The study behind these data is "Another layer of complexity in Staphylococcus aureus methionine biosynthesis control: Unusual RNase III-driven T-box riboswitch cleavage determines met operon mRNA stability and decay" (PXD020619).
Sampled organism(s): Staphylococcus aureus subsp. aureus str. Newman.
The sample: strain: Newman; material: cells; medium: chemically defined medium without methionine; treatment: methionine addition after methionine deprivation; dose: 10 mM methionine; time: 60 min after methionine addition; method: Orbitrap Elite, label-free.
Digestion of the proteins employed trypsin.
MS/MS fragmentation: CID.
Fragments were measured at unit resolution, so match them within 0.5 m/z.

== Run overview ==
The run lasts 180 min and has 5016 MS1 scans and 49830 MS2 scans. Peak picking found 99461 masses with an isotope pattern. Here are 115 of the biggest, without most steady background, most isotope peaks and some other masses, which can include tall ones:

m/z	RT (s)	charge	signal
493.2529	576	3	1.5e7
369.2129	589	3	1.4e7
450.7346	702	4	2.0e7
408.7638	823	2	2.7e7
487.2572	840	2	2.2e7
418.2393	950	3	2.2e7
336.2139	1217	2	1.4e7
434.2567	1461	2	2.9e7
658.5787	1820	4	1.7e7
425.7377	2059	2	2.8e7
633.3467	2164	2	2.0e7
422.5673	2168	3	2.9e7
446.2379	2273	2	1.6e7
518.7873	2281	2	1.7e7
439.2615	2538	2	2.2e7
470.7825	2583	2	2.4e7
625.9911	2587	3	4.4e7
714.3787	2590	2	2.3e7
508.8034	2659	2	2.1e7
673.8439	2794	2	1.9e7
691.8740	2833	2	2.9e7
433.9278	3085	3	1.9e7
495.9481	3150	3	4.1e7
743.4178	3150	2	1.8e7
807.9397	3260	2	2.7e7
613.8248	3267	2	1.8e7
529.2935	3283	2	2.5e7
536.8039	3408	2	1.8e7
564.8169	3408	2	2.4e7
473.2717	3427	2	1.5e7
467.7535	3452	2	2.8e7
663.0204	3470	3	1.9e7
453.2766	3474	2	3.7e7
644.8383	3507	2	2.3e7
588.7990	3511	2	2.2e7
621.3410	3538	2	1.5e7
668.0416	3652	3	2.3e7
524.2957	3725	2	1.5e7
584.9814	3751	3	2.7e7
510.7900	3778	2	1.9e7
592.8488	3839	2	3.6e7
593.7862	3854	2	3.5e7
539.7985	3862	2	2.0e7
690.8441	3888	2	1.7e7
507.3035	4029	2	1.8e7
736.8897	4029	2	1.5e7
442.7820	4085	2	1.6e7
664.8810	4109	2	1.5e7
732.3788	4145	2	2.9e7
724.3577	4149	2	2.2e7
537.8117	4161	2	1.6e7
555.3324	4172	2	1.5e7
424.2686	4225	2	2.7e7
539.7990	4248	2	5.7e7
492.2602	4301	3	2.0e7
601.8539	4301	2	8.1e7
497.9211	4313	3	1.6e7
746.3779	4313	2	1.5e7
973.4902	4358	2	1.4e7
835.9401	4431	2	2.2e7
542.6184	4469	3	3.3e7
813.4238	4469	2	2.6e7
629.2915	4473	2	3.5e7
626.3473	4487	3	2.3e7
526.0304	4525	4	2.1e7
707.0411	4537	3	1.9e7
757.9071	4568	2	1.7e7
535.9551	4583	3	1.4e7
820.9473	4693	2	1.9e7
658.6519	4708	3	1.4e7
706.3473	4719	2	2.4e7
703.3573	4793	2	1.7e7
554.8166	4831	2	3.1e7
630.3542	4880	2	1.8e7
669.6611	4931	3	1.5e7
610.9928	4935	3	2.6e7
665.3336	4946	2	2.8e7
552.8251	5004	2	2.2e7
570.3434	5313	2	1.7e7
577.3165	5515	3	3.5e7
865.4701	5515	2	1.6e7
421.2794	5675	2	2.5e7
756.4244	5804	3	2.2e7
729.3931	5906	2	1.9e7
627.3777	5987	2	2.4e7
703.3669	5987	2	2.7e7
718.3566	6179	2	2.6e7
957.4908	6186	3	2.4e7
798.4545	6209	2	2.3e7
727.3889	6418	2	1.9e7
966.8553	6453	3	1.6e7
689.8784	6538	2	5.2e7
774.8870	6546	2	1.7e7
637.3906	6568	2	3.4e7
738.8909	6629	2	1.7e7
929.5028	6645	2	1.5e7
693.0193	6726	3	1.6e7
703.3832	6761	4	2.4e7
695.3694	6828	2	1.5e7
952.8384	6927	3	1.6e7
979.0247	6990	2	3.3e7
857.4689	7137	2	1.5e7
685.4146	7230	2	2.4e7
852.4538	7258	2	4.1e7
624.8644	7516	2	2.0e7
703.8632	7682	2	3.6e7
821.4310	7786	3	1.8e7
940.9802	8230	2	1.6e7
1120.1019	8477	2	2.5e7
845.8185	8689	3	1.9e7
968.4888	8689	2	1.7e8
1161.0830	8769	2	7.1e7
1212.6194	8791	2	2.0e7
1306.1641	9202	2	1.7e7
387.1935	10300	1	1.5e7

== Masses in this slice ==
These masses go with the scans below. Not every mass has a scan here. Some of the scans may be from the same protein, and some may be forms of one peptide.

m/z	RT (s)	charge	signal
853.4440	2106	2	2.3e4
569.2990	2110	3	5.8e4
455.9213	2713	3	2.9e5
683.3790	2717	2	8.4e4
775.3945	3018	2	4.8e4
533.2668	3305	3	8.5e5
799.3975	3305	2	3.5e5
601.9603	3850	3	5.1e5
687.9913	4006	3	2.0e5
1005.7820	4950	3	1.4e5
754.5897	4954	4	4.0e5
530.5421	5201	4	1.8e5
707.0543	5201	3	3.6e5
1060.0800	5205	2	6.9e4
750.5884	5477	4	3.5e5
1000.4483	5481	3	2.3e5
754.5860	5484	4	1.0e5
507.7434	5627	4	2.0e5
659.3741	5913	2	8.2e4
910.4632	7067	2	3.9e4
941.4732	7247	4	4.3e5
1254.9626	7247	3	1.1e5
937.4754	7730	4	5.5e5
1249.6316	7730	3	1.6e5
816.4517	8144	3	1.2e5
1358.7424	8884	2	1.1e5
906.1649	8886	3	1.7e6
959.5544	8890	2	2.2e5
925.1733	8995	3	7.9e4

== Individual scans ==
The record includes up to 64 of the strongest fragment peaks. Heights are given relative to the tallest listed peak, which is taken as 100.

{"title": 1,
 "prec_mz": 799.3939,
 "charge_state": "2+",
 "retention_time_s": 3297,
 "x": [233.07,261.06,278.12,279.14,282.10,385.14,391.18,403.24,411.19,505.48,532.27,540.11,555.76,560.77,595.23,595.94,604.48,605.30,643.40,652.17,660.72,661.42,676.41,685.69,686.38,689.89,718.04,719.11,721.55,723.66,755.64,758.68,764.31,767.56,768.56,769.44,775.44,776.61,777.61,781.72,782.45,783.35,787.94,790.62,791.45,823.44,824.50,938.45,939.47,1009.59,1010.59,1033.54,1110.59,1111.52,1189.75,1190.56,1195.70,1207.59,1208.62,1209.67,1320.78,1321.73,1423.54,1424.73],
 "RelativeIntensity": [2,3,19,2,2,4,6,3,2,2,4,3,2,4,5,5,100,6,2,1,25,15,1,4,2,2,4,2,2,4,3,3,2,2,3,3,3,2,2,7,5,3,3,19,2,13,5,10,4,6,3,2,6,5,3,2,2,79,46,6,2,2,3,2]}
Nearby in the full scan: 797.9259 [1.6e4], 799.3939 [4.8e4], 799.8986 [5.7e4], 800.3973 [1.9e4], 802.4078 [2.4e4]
Proposed peptide: YNIPTADYKEVER
Est. probability: 0.99
Also possible: none
From: Phosphoribosylamine--glycine ligase (purD, P65895)
Annotation: y3 (403.24); y4 (532.27); y6 (823.44); y8 (1009.59); y9 (1110.59); y9^2+ (555.76); y10 (1207.59); y10^2+ (604.48); y11^2+ (660.72); y12^2+ (718.04); b2 (278.12); b3 (391.18); b7 (775.44); b12 (1423.54); y3-H2O (385.14); b2-NH3 (261.06); y7 or b8 (938.45); precursor-H2O^2+ (790.62); y6 isotope (824.50); y8 isotope (1010.59); y9 isotope (1111.52); y10 isotope (1208.62); b12 isotope (1424.73)

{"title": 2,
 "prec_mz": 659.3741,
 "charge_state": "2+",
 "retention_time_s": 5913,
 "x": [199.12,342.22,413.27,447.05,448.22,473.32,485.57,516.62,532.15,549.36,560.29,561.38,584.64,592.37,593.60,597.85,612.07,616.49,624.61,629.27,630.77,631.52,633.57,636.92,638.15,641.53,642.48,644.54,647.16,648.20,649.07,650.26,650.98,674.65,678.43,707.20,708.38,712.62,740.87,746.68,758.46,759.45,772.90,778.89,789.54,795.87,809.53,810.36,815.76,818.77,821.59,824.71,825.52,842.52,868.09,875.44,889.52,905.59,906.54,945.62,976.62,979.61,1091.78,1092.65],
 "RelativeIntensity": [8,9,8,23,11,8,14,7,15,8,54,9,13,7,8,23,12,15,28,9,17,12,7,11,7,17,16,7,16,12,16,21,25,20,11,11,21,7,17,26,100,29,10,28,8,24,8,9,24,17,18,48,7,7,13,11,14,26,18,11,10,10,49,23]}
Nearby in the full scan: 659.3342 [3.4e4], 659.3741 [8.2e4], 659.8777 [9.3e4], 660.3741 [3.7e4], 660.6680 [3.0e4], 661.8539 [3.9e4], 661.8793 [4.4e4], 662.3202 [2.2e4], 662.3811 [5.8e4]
Proposed peptide: ILDAFPNVTSIK
Est. probability: 0.90
Also possible: none
From: Uncharacterized RNA methyltransferase SAV1897 (SAV1897, Q99SY9)
Annotation: y7 (758.46); y8 (905.59); y9 (976.62); y10 (1091.78); b3 (342.22); b4 (413.27); b5 (560.29); y6-NH3 (644.54); a2 (199.12); a8 (842.52); precursor-H2O^2+ (650.26); b5 isotope (561.38); y7 isotope (759.45); y8 isotope (906.54); y10 isotope (1092.65)

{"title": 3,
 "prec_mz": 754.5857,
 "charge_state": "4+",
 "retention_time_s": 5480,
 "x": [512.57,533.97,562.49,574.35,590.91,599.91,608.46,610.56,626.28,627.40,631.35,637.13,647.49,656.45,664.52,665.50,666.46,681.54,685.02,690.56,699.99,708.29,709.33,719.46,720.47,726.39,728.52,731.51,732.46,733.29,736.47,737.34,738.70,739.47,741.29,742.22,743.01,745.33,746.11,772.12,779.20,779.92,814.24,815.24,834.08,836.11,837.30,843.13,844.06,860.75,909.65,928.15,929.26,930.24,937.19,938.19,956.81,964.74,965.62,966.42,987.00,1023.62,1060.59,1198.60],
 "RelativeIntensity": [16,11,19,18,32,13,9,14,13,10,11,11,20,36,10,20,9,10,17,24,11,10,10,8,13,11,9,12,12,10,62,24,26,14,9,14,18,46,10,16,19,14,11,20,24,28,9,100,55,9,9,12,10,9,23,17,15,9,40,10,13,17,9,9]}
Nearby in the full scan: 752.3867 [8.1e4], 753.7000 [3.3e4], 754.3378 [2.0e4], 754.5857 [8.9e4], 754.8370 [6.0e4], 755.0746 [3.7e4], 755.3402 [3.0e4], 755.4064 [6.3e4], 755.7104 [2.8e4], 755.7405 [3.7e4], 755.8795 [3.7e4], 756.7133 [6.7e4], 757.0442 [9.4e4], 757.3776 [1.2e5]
Proposed peptide: AFDHDEGPNTGGM(+15.99)GAYC(+57.02)PVPHISDDVLK
Est. probability: 0.90
Also possible: none
From: Phosphoribosylamine--glycine ligase (purD, P65895)
Annotation: y9 (1023.62); y15^2+ (836.11); y16^2+ (909.65); b12 (1198.60); b12^2+ (599.91); y13^2+ or b7 (772.12)

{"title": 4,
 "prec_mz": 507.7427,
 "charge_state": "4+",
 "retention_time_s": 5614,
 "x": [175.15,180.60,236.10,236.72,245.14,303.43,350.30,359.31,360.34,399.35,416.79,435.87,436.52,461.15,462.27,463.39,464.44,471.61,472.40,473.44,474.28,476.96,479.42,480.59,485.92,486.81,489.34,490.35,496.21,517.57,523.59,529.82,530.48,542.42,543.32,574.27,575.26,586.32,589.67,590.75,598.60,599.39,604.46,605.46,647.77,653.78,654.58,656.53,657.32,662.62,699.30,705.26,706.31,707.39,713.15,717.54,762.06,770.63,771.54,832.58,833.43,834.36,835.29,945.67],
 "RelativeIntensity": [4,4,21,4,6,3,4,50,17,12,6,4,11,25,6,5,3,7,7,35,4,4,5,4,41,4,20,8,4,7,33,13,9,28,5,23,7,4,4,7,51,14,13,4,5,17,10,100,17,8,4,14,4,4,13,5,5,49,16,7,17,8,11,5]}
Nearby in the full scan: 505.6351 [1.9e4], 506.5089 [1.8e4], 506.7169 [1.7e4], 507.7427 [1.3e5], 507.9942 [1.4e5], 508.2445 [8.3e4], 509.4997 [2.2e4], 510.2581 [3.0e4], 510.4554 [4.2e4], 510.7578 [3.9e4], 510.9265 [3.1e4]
Proposed peptide: M(+15.99)ESD(-18.01)LMQHIIDLDEGKR
Est. probability: 0.30
Also possible: M(+15.99)E(-18.01)SDLMQHIIDLDEGKR [0.30]; M(+15.99)ES(-18.01)DLMQHIIDLDEGKR [0.25]
From: Phosphoribosylamine--glycine ligase (purD, P65895)
Annotation, taking the likeliest candidate: y1 (175.15); y3 (360.34); y4 (489.34); y5 (604.46); y6 (717.54); y6^2+ (359.31); y7 (832.58); y7^2+ (416.79); y8 (945.67); y8^2+ (473.44); y9^2+ (529.82); y10^2+ (598.60); y10^3+ (399.35); y11^2+ (662.62); y13^3+ (523.59); b4 (461.15); b5 (574.27); b6 (705.26); b7 (833.43); b8^2+ (485.92); b9^2+ (542.42); b11^2+ (656.53); b12^2+ (713.15); b13^2+ (770.63); b14^2+ (835.29); y5-H2O (586.32); b4 isotope (462.27); y4 isotope (490.35); b5 isotope (575.26); y5 isotope (605.46); b6 isotope (706.31); b7 isotope (834.36)

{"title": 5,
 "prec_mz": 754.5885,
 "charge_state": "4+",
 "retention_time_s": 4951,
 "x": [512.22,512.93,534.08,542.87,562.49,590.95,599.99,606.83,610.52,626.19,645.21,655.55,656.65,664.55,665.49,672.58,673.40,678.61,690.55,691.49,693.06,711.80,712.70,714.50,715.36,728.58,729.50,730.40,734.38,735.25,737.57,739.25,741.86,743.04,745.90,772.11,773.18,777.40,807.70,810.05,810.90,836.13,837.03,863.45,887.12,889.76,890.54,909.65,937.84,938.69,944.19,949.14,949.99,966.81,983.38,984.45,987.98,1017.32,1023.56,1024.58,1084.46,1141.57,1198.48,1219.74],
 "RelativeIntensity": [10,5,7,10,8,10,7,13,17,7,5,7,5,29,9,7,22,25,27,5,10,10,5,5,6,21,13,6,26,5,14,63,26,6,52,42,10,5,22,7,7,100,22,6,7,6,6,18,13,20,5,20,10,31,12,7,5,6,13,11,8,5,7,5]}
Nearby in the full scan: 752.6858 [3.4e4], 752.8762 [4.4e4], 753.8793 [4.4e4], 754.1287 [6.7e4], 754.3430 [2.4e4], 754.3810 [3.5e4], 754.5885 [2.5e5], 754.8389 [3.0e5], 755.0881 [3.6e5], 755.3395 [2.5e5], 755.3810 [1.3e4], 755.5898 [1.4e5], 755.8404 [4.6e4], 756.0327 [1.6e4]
The same precursor as scan 3, but 9 min earlier. Shared peaks include that scan's b12, y9, y15^2+ and y16^2+.
Proposed peptide: AFDHDEGPNTGGM(+15.99)GAYC(+57.02)PVPHISDDVLK
Est. probability: 0.99
Also possible: none
From: Phosphoribosylamine--glycine ligase (purD, P65895)
Annotation: y9 (1023.56); y11 (1219.74); y11^2+ (610.52); y12^2+ (690.55); y14^2+ (807.70); y15^2+ (836.13); y16^2+ (909.65); y16^3+ (606.83); y17^2+ (937.84); y18^2+ (966.81); y19^3+ (678.61); b6 (715.36); b9 (983.38); b10 (1084.46); b10^2+ (542.87); b11 (1141.57); b12 (1198.48); b13^2+ (673.40); b15^2+ (737.57); b7 or y13^2+ (772.11); b9 isotope (984.45); y9 isotope (1024.58)

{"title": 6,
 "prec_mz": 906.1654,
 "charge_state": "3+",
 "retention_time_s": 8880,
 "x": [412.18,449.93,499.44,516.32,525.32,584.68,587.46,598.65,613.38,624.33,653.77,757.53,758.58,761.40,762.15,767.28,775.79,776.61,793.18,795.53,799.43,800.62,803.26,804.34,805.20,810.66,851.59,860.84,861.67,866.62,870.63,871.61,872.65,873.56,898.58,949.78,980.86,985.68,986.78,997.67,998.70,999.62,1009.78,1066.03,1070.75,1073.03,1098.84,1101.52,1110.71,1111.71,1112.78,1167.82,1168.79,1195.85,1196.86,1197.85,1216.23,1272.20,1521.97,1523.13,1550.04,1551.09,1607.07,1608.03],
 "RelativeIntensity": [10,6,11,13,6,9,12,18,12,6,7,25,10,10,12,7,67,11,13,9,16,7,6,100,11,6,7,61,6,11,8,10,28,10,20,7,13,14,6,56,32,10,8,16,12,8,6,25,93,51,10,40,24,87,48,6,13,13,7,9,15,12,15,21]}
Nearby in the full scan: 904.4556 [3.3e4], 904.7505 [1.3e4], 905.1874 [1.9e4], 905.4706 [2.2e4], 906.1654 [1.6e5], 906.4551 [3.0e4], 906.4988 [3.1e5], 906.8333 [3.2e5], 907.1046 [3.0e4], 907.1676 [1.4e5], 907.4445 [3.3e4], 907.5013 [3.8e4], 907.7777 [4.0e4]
Proposed peptide: RQNVDWVVIGPEQPLIDGLADILR
Est. probability: 0.99
Also possible: none
From: a variant or close relative of Phosphoribosylamine--glycine ligase (purD, P65895)
Annotation: y4 (516.32); y5 (587.46); y7 (757.53); y8 (872.65); y9 (985.68); y10 (1098.84); y11 (1195.85); y11^2+ (598.65); y14 (1550.04); y14^2+ (775.79); y15 (1607.07); y15^2+ (804.34); y16^2+ (860.84); b5 (613.38); b6 (799.43); b7 (898.58); b7^2+ (449.93); b8 (997.67); b9 (1110.71); b10 (1167.82); b10^2+ (584.68); b13 (1521.97); b13^2+ (761.40); b15^2+ (866.62); b17^2+ (980.86); b19^2+ (1066.03); y16-H2O^2+ (851.59); a7 (870.63); y4-NH3 or b8^2+ (499.44); b20^2+ or y20-H2O^2+ (1101.52); y7 isotope (758.58); b6 isotope (800.62); y8 isotope (873.56); y9 isotope (986.78); b8 isotope (998.70); b9 isotope (1111.71); b10 isotope (1168.79); y11 isotope (1196.86); y14 isotope (1551.09)

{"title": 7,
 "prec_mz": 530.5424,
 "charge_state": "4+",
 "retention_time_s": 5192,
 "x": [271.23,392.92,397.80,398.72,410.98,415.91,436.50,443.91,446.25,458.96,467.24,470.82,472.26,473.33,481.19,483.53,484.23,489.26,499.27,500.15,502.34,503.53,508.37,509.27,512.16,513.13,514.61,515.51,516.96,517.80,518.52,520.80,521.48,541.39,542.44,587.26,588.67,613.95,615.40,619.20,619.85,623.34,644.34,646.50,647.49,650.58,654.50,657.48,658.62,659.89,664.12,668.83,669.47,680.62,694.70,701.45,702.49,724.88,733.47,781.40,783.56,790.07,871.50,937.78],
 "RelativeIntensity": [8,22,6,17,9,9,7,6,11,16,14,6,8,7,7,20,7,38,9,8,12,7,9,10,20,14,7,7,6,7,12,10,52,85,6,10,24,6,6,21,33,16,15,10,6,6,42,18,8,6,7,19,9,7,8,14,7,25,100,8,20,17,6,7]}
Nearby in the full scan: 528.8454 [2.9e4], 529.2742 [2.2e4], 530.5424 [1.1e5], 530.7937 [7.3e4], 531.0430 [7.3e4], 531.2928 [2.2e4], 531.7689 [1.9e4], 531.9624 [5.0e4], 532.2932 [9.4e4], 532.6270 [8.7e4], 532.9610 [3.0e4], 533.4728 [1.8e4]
Proposed peptide: KKDALTYIENC(+57.02)ELPVVVK
Est. probability: 0.99
Also possible: none
From: Phosphoribosylamine--glycine ligase (purD, P65895)
Annotation: y5 (541.39); y5^2+ (271.23); y6 (654.50); y7 (783.56); y11^2+ (650.58); b6 (657.48); b7^2+ (410.98); b8^2+ (467.24); b11^2+ (668.83); b12^2+ (733.47); b12^3+ (489.26); b13^2+ (790.07); b16^2+ (937.78); y5 isotope (542.44); b6 isotope (658.62)

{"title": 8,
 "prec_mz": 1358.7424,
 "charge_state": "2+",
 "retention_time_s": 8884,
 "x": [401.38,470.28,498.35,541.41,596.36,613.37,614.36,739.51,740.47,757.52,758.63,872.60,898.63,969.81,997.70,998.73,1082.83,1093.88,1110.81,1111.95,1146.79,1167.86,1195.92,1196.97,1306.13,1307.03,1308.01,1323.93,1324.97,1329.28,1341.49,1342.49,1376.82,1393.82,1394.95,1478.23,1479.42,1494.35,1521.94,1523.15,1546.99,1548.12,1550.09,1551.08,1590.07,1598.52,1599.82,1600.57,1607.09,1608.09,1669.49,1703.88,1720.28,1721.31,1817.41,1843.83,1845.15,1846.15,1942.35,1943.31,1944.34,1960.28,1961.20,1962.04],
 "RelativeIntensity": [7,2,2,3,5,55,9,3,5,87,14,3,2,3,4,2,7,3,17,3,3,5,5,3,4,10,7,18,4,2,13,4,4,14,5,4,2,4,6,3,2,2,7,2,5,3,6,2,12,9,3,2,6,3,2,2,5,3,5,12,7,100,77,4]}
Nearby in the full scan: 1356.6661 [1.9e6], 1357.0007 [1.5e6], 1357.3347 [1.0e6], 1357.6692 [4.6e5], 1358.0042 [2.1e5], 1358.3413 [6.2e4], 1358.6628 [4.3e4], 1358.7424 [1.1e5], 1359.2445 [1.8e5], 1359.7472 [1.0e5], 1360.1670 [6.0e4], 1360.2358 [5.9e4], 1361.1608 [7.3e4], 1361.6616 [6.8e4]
Same neutral mass as scan 6, in a different charge state and at about the same time. The peaks in common include scan 6's b9, b10, b13, y7, y8, y11, y14 and y15.
Proposed peptide: RQNVDWVVIGPEQPLIDGLADILR
Est. probability: 0.90
Also possible: none
From: a variant or close relative of Phosphoribosylamine--glycine ligase (purD, P65895)
Annotation: y3 (401.38); y7 (757.52); y8 (872.60); y11 (1195.92); y12 (1323.93); y14 (1550.09); y15 (1607.09); y16 (1720.28); b5 (613.37); b7 (898.63); b8 (997.70); b9 (1110.81); b10 (1167.86); b12 (1393.82); b13 (1521.94); b16 (1845.15); b17 (1960.28); y7-H2O (739.51); y7-NH3 (740.47); y12-NH3 (1307.03); y15-NH3 (1590.07); b5-NH3 (596.36); b9-NH3 (1093.88); b12-NH3 (1376.82); b17-H2O (1942.35); b17-NH3 (1943.31); a8 (969.81); a9 (1082.83); b5 isotope (614.36); y7 isotope (758.63); b8 isotope (998.73); b9 isotope (1111.95); y11 isotope (1196.97); y12-NH3 isotope (1308.01); y12 isotope (1324.97); b12 isotope (1394.95); y14 isotope (1551.08); y15 isotope (1608.09); y16 isotope (1721.31); b16 isotope (1846.15); b17-NH3 isotope (1944.34); b17 isotope (1961.20)

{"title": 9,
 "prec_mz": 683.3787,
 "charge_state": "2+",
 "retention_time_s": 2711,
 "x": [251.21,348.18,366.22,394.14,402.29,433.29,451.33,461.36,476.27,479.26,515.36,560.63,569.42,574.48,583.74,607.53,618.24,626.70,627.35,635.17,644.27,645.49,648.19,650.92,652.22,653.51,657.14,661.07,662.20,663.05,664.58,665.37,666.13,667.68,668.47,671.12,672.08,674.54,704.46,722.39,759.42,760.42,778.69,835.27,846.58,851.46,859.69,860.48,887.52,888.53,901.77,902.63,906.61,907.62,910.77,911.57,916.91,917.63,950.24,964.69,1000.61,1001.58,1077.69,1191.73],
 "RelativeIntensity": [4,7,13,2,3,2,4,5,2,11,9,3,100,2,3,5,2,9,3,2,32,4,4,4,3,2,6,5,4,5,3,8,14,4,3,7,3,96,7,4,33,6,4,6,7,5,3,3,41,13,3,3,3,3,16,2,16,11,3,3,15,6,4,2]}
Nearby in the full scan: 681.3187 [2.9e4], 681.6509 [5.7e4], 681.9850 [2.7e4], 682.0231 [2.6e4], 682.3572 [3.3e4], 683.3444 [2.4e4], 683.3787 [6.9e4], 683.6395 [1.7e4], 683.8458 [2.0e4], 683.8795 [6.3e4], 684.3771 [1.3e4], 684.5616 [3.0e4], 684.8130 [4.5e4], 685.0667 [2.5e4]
Proposed peptide: LDHLKDELLNR
Est. probability: 0.99
Also possible: none
From: Fructosamine kinase family protein (NWMN_2487, A0A0H3KF91)
Annotation: y3 (402.29); y4 (515.36); y5 (644.27); y6 (759.42); y7 (887.52); y8 (1000.61); y9^2+ (569.42); y10^2+ (626.70); b3 (366.22); b4 (479.26); b5 (607.53); b6 (722.39); b7 (851.46); b9 (1077.69); b10 (1191.73); b3-H2O (348.18); b4-H2O (461.36); b6-H2O (704.46); a4 (451.33); precursor-H2O^2+ (674.54); y6 isotope (760.42); y7 isotope (888.53); y8 isotope (1001.58)

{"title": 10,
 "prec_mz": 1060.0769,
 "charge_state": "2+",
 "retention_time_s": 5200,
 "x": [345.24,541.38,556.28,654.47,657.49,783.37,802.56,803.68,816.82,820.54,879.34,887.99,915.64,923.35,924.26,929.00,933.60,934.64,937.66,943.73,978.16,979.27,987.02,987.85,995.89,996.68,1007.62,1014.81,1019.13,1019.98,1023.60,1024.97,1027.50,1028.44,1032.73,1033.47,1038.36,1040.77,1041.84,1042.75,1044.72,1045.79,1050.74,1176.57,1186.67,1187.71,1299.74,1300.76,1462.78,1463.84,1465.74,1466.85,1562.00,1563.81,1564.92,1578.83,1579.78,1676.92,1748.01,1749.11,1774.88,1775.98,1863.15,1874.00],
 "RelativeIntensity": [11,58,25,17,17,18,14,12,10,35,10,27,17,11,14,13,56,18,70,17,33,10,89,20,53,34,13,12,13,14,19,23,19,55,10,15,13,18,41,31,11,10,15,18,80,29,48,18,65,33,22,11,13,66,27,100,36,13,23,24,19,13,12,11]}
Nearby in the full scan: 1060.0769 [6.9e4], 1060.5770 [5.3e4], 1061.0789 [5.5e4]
The same neutral mass as scan 7, at another charge and at about the same time. Shared peaks include scan 7's b6, b16^2+, y5 and y6.
Proposed peptide: KKDALTYIENC(+57.02)ELPVVVK
Est. probability: 0.99
Also possible: none
From: Phosphoribosylamine--glycine ligase (purD, P65895)
Annotation: y3 (345.24); y5 (541.38); y6 (654.47); y8 (943.73); y10 (1186.67); y11 (1299.74); y12 (1462.78); y13 (1563.81); y14 (1676.92); y15 (1748.01); y17^2+ (995.89); b5 (556.28); b6 (657.49); b7 (820.54); b8 (933.60); b10 (1176.57); b12 (1465.74); b13 (1578.83); b15 (1774.88); b15^2+ (887.99); b16 (1874.00); b16^2+ (937.66); b7-H2O (802.56); b8-H2O (915.64); b17^2+ or y17-H2O^2+ (987.02); b8 isotope (934.64); y10 isotope (1187.71); y11 isotope (1300.76); y12 isotope (1463.84); b12 isotope (1466.85); y13 isotope (1564.92); b13 isotope (1579.78); y15 isotope (1749.11); b15 isotope (1775.98)

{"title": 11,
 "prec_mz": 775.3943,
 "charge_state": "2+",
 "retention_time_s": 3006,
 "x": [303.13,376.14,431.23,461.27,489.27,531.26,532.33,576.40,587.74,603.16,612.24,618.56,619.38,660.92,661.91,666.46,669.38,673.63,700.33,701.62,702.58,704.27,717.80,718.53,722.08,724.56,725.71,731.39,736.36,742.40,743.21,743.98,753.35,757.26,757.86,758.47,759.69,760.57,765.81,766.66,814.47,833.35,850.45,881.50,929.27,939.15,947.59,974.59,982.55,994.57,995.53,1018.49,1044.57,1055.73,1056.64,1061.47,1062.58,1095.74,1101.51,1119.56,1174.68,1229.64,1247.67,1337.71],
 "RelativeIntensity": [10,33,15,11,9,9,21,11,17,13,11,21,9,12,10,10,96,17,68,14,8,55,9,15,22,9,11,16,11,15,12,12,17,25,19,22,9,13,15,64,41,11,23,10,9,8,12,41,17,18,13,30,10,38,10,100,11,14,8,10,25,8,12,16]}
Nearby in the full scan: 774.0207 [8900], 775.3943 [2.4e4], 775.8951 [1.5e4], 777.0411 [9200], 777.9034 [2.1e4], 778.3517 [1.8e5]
Proposed peptide: IVYISC(+57.02)NPATQQR
Est. probability: 0.99
Also possible: none
From: Uncharacterized RNA methyltransferase SAV1897 (SAV1897, Q99SY9)
Annotation: y2 (303.13); y3 (431.23); y4 (532.33); y6 (700.33); y7 (814.47); y8 (974.59); y9 (1061.47); y9^2+ (531.26); y10 (1174.68); y11 (1337.71); y11^2+ (669.38); b3 (376.14); b4 (489.27); b5 (576.40); b6 (736.36); b7 (850.45); b8 (947.59); b9 (1018.49); b10 (1119.56); b11 (1247.67); b7-NH3 (833.35); b10-H2O (1101.51); b11-H2O (1229.64); a4 (461.27); precursor-H2O^2+ (766.66); y9 isotope (1062.58)

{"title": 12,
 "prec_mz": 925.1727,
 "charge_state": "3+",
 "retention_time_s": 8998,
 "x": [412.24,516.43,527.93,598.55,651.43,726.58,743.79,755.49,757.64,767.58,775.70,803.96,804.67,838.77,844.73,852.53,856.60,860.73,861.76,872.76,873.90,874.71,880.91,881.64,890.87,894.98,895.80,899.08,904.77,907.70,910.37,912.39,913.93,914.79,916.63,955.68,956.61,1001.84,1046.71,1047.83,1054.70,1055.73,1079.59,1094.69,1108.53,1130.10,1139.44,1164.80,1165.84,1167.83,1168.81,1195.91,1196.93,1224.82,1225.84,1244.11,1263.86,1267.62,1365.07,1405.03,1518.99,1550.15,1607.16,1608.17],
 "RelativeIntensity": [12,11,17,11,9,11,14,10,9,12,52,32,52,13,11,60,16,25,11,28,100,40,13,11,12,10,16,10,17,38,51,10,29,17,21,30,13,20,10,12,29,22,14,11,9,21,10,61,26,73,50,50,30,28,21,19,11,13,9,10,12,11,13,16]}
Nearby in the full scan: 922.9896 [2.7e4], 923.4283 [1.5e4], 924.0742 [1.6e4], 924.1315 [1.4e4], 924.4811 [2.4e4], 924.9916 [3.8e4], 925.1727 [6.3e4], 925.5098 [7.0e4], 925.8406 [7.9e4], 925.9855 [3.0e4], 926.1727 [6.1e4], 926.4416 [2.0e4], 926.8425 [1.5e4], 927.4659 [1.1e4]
Against scan 6, the neutral mass is about 57.02 Da heavier. Shared peaks include that scan's y8, y11, y11^2+, y14, y14^2+, y15, y15^2+ and y16^2+. Moved by the same mass: scan 6's b6 to 856.60, b7 to 955.68, b8 to 1054.70, b9 to 1167.83, b10 to 1224.82.
Proposed peptide: (+57.02)-RQNVDWVVIGPEQPLIDGLADILR
Est. probability: 0.65
Also possible: none
From: a variant or close relative of Phosphoribosylamine--glycine ligase (purD, P65895), if the peptide is right
Annotation: y4 (516.43); y7 (757.64); y8 (872.76); y11 (1195.91); y11^2+ (598.55); y14 (1550.15); y14^2+ (775.70); y15 (1607.16); y15^2+ (803.96); y16^2+ (860.73); y17^2+ (910.37); b6 (856.60); b7 (955.68); b8 (1054.70); b8^2+ (527.93); b9 (1167.83); b10 (1224.82); b14^2+ (838.77); b22^2+ (1244.11); b7 isotope (956.61); b8 isotope (1055.73); b9 isotope (1168.81); y11 isotope (1196.93); b10 isotope (1225.84); y15 isotope (1608.17)

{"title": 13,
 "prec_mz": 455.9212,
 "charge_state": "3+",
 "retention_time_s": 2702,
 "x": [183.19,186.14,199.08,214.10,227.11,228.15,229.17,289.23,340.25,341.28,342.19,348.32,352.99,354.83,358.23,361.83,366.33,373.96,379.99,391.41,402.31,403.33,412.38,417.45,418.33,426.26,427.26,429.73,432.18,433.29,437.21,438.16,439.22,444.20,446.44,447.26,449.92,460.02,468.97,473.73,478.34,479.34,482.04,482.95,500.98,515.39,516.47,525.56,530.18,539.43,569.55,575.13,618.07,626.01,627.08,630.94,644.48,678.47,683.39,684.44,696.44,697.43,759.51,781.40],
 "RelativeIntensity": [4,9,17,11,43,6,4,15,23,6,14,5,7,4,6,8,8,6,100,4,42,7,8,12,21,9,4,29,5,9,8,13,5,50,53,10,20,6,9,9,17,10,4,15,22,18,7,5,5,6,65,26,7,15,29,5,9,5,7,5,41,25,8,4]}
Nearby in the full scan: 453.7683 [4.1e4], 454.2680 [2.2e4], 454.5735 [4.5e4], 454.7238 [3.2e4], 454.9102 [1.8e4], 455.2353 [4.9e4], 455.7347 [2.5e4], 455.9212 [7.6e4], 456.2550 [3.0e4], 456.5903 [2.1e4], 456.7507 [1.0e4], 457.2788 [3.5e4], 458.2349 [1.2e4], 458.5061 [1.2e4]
Same neutral mass as scan 9, at another charge and at about the same time. Recurring here: that scan's b3, y3, y4, y5, y6, y9^2+ and y10^2+.
Proposed peptide: LDHLKDELLNR
Est. probability: 0.99
Also possible: none
From: Fructosamine kinase family protein (NWMN_2487, A0A0H3KF91)
Annotation: y2 (289.23); y3 (402.31); y4 (515.39); y5 (644.48); y6 (759.51); y7^2+ (444.20); y8^2+ (500.98); y9^2+ (569.55); y10^2+ (627.08); b3 (366.33); b6^2+ (361.83); b7^2+ (426.26); b8^2+ (482.95); b9^2+ (539.43); b7-H2O^2+ (417.45); y9^3+ or y6^2+ (379.99); y3 isotope (403.33); y4 isotope (516.47)

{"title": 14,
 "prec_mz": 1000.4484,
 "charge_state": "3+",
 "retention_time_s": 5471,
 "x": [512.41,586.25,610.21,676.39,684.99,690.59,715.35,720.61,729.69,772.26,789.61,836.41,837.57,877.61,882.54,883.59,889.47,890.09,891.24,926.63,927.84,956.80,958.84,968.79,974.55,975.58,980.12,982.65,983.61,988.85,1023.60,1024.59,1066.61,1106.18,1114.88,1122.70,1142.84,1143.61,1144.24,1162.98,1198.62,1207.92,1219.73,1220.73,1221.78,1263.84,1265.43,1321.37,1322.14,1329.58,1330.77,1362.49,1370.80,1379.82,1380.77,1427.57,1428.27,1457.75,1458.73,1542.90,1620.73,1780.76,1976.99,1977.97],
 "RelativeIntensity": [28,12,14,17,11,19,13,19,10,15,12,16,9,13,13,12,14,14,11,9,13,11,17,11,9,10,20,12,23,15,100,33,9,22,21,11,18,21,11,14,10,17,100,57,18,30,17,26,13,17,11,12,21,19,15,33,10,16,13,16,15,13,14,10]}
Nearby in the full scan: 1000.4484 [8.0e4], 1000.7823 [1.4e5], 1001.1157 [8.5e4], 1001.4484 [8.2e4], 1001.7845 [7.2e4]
Relative to scan 5, the neutral mass is about 16.00 Da lighter. Recurring here: that scan's b6, y9, y11 and y12^2+. Moved by the same mass, divided by the ion's charge: scan 5's b15^2+ to 729.69, y18^2+ to 958.84.
Proposed peptide: AFDHDEGPNTGGMGAYC(+57.02)PVPHISDDVLK
Est. probability: 0.99
Also possible: none
From: Phosphoribosylamine--glycine ligase (purD, P65895)
Annotation: y6 (676.39); y7 (789.61); y8 (926.63); y9 (1023.60); y9^2+ (512.41); y10 (1122.70); y11 (1219.73); y12 (1379.82); y12^2+ (690.59); y13 (1542.90); y18^2+ (958.84); y21^2+ (1114.88); y23^2+ (1207.92); y24^2+ (1265.43); y25^3+ (889.47); y26^3+ (927.84); b5 (586.25); b6 (715.35); b7 (772.26); b13 (1329.58); b15 (1457.75); b15^2+ (729.69); b16 (1620.73); b17 (1780.76); b19 (1976.99); b19^2+ (988.85); b21^2+ (1106.18); b22^2+ (1162.98); b24^2+ (1263.84); b25^2+ (1321.37); b26^2+ (1370.80); b27^2+ (1427.57); b14-H2O^2+ (684.99); b19-H2O^2+ (980.12); b12 or y23-H2O^2+ (1198.62); y9 isotope (1024.59); y11 isotope (1220.73); b13 isotope (1330.77); y12 isotope (1380.77); b15 isotope (1458.73); b19 isotope (1977.97)

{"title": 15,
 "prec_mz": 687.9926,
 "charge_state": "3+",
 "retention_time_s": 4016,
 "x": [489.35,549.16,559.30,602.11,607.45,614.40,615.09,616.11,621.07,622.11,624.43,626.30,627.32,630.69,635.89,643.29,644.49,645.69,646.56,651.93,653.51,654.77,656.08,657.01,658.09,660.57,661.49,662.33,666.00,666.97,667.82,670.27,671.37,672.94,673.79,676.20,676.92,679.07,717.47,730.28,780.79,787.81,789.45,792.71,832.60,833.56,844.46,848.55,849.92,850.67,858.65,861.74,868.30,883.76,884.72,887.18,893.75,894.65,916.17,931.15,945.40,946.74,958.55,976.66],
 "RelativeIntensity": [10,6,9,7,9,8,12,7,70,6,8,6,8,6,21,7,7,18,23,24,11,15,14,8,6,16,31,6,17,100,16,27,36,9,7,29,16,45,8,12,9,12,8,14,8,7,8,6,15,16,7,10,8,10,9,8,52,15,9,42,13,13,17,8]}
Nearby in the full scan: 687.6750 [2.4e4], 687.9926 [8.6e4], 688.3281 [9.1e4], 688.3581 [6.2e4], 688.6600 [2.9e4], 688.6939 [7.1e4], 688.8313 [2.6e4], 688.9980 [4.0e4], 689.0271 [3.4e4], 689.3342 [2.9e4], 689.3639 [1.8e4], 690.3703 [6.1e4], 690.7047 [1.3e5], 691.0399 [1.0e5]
Proposed peptide: M(+15.99)ESDLM(+15.99)QHIIDLDEGKR
Est. probability: 0.98
Also possible: none
From: Phosphoribosylamine--glycine ligase (purD, P65895)
Annotation: y4 (489.35); y6 (717.47); y7 (832.60); y8 (945.40); y13^2+ (792.71); y14^2+ (849.92); y15^2+ (893.75); b9^2+ (559.30)

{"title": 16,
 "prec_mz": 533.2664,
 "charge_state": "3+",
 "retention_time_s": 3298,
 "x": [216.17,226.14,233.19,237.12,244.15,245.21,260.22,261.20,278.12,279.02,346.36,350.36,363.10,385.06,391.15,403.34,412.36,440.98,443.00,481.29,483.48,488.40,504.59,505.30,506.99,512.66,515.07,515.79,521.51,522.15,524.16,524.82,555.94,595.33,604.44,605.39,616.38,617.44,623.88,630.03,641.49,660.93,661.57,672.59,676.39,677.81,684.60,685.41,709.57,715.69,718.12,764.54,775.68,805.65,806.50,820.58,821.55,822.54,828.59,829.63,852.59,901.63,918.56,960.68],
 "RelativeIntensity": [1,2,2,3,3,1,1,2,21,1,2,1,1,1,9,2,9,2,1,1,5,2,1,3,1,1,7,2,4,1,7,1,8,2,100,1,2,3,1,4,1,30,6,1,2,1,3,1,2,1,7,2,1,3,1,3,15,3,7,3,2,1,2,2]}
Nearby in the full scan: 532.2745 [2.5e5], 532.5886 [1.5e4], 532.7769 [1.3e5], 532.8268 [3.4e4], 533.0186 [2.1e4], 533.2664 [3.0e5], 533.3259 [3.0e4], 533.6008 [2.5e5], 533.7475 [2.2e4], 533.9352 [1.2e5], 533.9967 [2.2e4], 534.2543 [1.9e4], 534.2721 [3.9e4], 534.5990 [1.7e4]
Same neutral mass as scan 1, at another charge and at about the same time. Shared peaks include scan 1's b2, b3, y9^2+, y10^2+, y11^2+ and y12^2+.
Proposed peptide: YNIPTADYKEVER
Est. probability: 0.99
Also possible: none
From: Phosphoribosylamine--glycine ligase (purD, P65895)
Annotation: y6^2+ (412.36); y8^2+ (505.30); y9^2+ (555.94); y10^2+ (604.44); y11^2+ (660.93); y12^2+ (718.12); b2 (278.12); b3 (391.15); b4 (488.40); y10-H2O^2+ (595.33)

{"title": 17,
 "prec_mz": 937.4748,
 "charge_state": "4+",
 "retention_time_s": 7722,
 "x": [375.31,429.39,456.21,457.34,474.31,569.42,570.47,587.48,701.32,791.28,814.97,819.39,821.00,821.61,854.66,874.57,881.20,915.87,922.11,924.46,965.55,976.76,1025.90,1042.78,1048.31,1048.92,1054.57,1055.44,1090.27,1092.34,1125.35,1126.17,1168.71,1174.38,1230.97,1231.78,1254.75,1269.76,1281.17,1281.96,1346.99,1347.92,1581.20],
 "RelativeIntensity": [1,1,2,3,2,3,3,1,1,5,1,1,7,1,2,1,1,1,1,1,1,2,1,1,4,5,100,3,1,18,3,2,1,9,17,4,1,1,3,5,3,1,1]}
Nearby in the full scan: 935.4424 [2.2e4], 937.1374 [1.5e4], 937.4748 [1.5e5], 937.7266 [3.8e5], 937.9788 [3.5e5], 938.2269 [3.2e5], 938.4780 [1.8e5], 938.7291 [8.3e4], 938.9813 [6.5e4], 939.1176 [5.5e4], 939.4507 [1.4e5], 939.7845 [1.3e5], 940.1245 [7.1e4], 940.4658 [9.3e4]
Proposed peptide: QVFVIPGNEAMTPIAEVHTEISEPDHQAILDFAK
Est. probability: 0.90
Also possible: none
From: a variant or close relative of Phosphoribosylamine--glycine ligase (purD, P65895)
Annotation: y22^2+ (1230.97); y22^3+ (821.00); y23^2+ (1281.17); y23^3+ (854.66); y24^2+ (1346.99); y29^3+ (1054.57); y30^3+ (1092.34); b4-NH3 (457.34); b5-H2O (569.42)

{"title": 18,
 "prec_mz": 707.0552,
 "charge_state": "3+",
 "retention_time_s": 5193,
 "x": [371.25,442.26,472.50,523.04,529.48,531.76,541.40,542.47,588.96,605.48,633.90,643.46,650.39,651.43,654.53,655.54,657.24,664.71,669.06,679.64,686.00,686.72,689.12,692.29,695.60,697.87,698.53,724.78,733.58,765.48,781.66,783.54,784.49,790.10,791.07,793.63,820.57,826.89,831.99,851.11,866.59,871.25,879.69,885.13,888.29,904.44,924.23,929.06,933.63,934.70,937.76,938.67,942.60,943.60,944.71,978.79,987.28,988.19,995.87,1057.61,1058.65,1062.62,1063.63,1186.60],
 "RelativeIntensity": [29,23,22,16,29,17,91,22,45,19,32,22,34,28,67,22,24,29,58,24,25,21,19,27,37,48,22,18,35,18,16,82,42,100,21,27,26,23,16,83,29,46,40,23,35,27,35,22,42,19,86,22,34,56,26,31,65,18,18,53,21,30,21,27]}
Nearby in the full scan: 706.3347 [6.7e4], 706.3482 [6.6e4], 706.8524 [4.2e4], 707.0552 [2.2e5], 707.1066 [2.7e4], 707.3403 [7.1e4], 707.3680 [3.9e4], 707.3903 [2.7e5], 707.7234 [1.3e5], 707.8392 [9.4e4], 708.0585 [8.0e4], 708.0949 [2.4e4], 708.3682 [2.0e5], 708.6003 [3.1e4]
The same neutral mass as scan 7, at another charge and at about the same time. Recurring here: scan 7's b11^2+, b12^2+, b13^2+, b16^2+, y5, y6, y7 and y11^2+.
Proposed peptide: KKDALTYIENC(+57.02)ELPVVVK
Est. probability: 0.99
Also possible: none
From: Phosphoribosylamine--glycine ligase (purD, P65895)
Annotation: y5 (541.40); y6 (654.53); y7 (783.54); y8 (943.60); y8^2+ (472.50); y9 (1057.61); y9^2+ (529.48); y10 (1186.60); y11^2+ (650.39); y17^3+ (664.71); b7 (820.57); b8 (933.63); b9 (1062.62); b9^2+ (531.76); b10^2+ (588.96); b11^2+ (669.06); b12^2+ (733.58); b13^2+ (790.10); b15^2+ (888.29); b16^2+ (937.76); b17^2+ (987.28); y7-H2O (765.48); b9-H2O^2+ (523.04); y5 isotope (542.47); y6 isotope (655.54); y7 isotope (784.49); b8 isotope (934.70); y8 isotope (944.71); y9 isotope (1058.65); b9 isotope (1063.63)

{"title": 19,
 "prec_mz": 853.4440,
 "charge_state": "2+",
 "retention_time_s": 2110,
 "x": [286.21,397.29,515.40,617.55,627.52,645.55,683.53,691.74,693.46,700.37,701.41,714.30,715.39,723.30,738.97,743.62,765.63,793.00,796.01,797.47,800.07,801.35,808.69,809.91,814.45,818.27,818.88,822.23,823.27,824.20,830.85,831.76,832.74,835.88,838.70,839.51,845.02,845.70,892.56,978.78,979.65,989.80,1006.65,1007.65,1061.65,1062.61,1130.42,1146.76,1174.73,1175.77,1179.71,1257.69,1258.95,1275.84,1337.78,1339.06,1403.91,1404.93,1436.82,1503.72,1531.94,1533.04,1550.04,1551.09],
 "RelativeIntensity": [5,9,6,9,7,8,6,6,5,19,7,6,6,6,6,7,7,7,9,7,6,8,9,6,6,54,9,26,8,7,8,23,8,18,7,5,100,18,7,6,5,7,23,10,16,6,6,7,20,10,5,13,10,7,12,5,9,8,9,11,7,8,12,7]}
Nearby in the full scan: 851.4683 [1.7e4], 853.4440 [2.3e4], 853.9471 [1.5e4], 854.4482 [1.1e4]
Compared with scan 11, this peptide measures about 156.10 Da heavier. The peaks in common include scan 11's y6, y7, y9 and y11. Shifted by that mass: scan 11's b4 to 645.55 (b5 here), b6 to 892.56 (b7 here), b7 to 1006.65 (b8 here), b10 to 1275.84 (b11 here), b11 to 1403.91 (b12 here).
Proposed peptide: RIVYISC(+57.02)NPATQQR
Est. probability: 0.99
Also possible: none
From: Uncharacterized RNA methyltransferase SAV1897 (SAV1897, Q99SY9)
Annotation: y6 (700.37); y7 (814.45); y9 (1061.65); y11 (1337.78); y12 (1436.82); y13 (1550.04); b5 (645.55); b7 (892.56); b8 (1006.65); b11 (1275.84); b12 (1403.91); y2-NH3 (286.21); y6-NH3 (683.53); y7-NH3 (797.47); b5-H2O (627.52); b11-H2O (1257.69); a5 (617.55); a10 (1146.76); y10 or b10 (1174.73); y6 isotope (701.41); b8 isotope (1007.65); y9 isotope (1062.61); b12 isotope (1404.93); y13 isotope (1551.09)

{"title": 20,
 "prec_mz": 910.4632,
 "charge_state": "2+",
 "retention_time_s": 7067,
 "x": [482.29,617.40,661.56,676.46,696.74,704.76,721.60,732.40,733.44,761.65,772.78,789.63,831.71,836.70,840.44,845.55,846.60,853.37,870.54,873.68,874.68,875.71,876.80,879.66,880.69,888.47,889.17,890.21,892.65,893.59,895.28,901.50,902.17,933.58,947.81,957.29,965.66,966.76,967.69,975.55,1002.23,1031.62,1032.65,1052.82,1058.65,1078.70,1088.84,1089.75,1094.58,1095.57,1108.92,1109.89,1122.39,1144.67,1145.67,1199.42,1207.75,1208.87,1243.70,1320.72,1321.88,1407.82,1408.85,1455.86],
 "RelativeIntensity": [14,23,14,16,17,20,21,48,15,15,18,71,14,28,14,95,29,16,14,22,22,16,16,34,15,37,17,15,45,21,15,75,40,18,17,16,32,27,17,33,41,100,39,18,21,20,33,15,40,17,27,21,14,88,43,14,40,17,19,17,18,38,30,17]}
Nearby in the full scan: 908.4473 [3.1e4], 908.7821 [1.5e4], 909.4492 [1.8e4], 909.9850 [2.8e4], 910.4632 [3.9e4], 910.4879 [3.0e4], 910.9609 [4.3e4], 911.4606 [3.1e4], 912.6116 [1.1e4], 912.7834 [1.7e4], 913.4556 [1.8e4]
Proposed peptide: unassigned

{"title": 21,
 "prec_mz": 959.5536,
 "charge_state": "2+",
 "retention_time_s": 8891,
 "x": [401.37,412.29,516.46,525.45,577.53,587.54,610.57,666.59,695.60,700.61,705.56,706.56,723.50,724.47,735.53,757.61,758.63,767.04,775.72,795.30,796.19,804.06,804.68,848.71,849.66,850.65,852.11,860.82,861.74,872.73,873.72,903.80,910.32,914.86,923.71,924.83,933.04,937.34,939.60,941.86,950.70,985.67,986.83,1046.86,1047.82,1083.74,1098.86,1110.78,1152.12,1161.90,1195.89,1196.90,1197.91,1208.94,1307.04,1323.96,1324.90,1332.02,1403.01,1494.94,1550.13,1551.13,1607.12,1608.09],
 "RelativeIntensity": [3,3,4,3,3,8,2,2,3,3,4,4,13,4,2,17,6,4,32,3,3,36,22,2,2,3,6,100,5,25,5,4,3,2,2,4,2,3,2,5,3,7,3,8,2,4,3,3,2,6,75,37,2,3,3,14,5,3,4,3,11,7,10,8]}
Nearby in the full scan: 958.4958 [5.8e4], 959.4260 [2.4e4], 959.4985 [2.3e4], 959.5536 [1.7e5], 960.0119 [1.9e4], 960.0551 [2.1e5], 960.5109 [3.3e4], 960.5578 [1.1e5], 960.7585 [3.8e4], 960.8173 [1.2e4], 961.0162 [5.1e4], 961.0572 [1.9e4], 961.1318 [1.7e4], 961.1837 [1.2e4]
Compared with scan 8, the neutral mass is about 798.38 Da lighter. Shared peaks include scan 8's y3, y7, y8, y11, y12, y14 and y15. Shifted by that mass: scan 8's b13 to 723.50 (b7 here), b16 to 1046.86 (b10 here), b17 to 1161.90 (b11 here).
Proposed peptide: VVIGPEQPLIDGLADILR
Est. probability: 0.99
Also possible: none
From: Phosphoribosylamine--glycine ligase (purD, P65895)
Annotation: y3 (401.37); y4 (516.46); y5 (587.54); y6 (700.61); y7 (757.61); y8 (872.73); y9 (985.67); y10 (1098.86); y11 (1195.89); y12 (1323.96); y14 (1550.13); y14^2+ (775.72); y15 (1607.12); y15^2+ (804.06); y16^2+ (860.82); y17^2+ (910.32); b7 (723.50); b10 (1046.86); b11 (1161.90); b13 (1332.02); b14 (1403.01); b6-H2O (577.53); b7-H2O (705.56); b7-NH3 (706.56); a7 (695.60); precursor-H2O^2+ (950.70); b7 isotope (724.47); y7 isotope (758.63); y8 isotope (873.72); y9 isotope (986.83); b10 isotope (1047.82); y11 isotope (1196.90); y12 isotope (1324.90); y14 isotope (1551.13); y15 isotope (1608.09)

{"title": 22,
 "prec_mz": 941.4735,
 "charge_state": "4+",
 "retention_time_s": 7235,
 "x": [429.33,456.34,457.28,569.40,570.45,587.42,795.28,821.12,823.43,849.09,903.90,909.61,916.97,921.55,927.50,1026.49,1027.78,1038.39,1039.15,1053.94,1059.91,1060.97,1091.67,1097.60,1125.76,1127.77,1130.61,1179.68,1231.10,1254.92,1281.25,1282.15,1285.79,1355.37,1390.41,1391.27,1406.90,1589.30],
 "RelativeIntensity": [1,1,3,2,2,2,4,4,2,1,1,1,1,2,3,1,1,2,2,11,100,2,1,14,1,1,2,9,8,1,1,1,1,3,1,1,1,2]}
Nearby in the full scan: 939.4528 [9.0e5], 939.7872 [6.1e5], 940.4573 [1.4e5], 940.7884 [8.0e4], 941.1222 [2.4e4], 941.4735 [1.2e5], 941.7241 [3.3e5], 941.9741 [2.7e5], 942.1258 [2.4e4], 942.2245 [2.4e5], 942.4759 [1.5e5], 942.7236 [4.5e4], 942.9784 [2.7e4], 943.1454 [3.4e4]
Compared with scan 17, the neutral mass is about 15.99 Da heavier. Shared peaks include that scan's y22^2+ and y22^3+. Shifted by that mass, divided by the ion's charge: scan 17's y29^3+ to 1059.91, y30^3+ to 1097.60.
Proposed peptide: QVFVIPGNEAM(+15.99)TPIAEVHTEISEPDHQAILDFAK
Est. probability: 0.90
Also possible: none
From: a variant or close relative of Phosphoribosylamine--glycine ligase (purD, P65895)
Annotation: y22^2+ (1231.10); y22^3+ (821.12); y25^3+ (927.50); y29^3+ (1059.91); y30^3+ (1097.60); y31^3+ (1130.61); y32^3+ (1179.68); b5 (587.42); b4-NH3 (457.28); b5-H2O (569.40); b10-NH3 (1038.39); y29-H2O^3+ or y29-NH3^3+ (1053.94)

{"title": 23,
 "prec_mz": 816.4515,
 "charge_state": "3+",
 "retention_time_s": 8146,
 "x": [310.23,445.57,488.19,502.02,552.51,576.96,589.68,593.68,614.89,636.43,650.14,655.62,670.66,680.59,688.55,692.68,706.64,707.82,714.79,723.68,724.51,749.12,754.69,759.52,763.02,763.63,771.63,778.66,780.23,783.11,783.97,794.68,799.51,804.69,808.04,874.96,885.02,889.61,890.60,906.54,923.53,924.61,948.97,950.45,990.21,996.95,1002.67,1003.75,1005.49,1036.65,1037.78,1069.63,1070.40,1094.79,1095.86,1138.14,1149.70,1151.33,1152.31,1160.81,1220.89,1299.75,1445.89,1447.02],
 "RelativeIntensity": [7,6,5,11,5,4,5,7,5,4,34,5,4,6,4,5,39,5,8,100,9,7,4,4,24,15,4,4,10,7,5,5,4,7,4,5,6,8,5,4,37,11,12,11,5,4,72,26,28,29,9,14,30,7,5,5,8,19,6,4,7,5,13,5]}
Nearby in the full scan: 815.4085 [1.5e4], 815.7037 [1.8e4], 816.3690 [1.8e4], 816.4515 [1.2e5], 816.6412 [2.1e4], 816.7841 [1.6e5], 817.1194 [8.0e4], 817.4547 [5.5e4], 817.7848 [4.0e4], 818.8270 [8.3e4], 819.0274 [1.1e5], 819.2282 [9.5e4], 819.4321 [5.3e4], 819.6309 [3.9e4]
Proposed peptide: IDRFPIFIPQALINEQIEYK
Est. probability: 0.99
Also possible: none
From: Uncharacterized RNA methyltransferase SAV1897 (SAV1897, Q99SY9)
Annotation: y2 (310.23); y4 (552.51); y5 (680.59); y7 (923.53); y8 (1036.65); y9 (1149.70); y12 (1445.89); y12^2+ (723.68); y13^2+ (780.23); b7 (889.61); b8 (1002.67); b8^2+ (502.02); b11^2+ (650.14); b12^2+ (706.64); b13^2+ (763.02); b16^2+ (948.97); b17^2+ (1005.49); b18^2+ (1069.63); b19^2+ (1151.33); y7-NH3 (906.54); b7 isotope (890.60); y7 isotope (924.61); b8 isotope (1003.75); y8 isotope (1037.78); y12 isotope (1447.02)

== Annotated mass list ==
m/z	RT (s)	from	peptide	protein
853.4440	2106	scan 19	RIVYISC(+57.02)NPATQQR	SAV1897
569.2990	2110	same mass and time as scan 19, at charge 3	RIVYISC(+57.02)NPATQQR	SAV1897
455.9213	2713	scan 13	LDHLKDELLNR	Fructosamine kinase family protein (A0A0H3KF91)
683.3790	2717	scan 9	LDHLKDELLNR	Fructosamine kinase family protein (A0A0H3KF91)
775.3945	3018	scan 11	IVYISC(+57.02)NPATQQR	SAV1897
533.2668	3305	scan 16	YNIPTADYKEVER	purD
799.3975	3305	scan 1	YNIPTADYKEVER	purD
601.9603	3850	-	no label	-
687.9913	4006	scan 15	M(+15.99)ESDLM(+15.99)QHIIDLDEGKR	purD
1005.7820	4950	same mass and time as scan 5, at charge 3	AFDHDEGPNTGGM(+15.99)GAYC(+57.02)PVPHISDDVLK	purD
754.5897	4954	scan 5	AFDHDEGPNTGGM(+15.99)GAYC(+57.02)PVPHISDDVLK	purD
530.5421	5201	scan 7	KKDALTYIENC(+57.02)ELPVVVK	purD
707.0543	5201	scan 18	KKDALTYIENC(+57.02)ELPVVVK	purD
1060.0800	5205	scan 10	KKDALTYIENC(+57.02)ELPVVVK	purD
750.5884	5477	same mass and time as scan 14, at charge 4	AFDHDEGPNTGGMGAYC(+57.02)PVPHISDDVLK	purD
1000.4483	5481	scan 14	AFDHDEGPNTGGMGAYC(+57.02)PVPHISDDVLK	purD
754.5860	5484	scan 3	AFDHDEGPNTGGM(+15.99)GAYC(+57.02)PVPHISDDVLK	purD
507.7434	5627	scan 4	M(+15.99)ESD(-18.01)LMQHIIDLDEGKR (site uncertain)	purD
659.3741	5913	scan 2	ILDAFPNVTSIK	SAV1897
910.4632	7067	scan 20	no label	-
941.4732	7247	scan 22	QVFVIPGNEAM(+15.99)TPIAEVHTEISEPDHQAILDFAK	a variant or close relative of purD
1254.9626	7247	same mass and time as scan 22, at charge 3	QVFVIPGNEAM(+15.99)TPIAEVHTEISEPDHQAILDFAK	a variant or close relative of purD
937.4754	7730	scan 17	QVFVIPGNEAMTPIAEVHTEISEPDHQAILDFAK	a variant or close relative of purD
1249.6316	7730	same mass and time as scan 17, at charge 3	QVFVIPGNEAMTPIAEVHTEISEPDHQAILDFAK	a variant or close relative of purD
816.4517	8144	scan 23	IDRFPIFIPQALINEQIEYK	SAV1897
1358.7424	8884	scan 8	RQNVDWVVIGPEQPLIDGLADILR	a variant or close relative of purD
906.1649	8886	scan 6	RQNVDWVVIGPEQPLIDGLADILR	a variant or close relative of purD
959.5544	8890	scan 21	VVIGPEQPLIDGLADILR	purD
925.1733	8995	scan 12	(+57.02)-RQNVDWVVIGPEQPLIDGLADILR (uncertain)	a variant or close relative of purD, if the peptide is right

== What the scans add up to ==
- Scans 1, 3, 4, 5, 6, 7, 8, 10, 14, 15, 16, 17, 18, 21 and 22: 7 peptides of Phosphoribosylamine--glycine ligase (purD, P65895) or of its close relatives. Scan 12 may belong here too.
- Scans 2, 11, 19 and 23: 4 peptides of Uncharacterized RNA methyltransferase SAV1897 (SAV1897, Q99SY9). These scans cover residues 27-46, 232-243 and 405-418 of its 453 residues.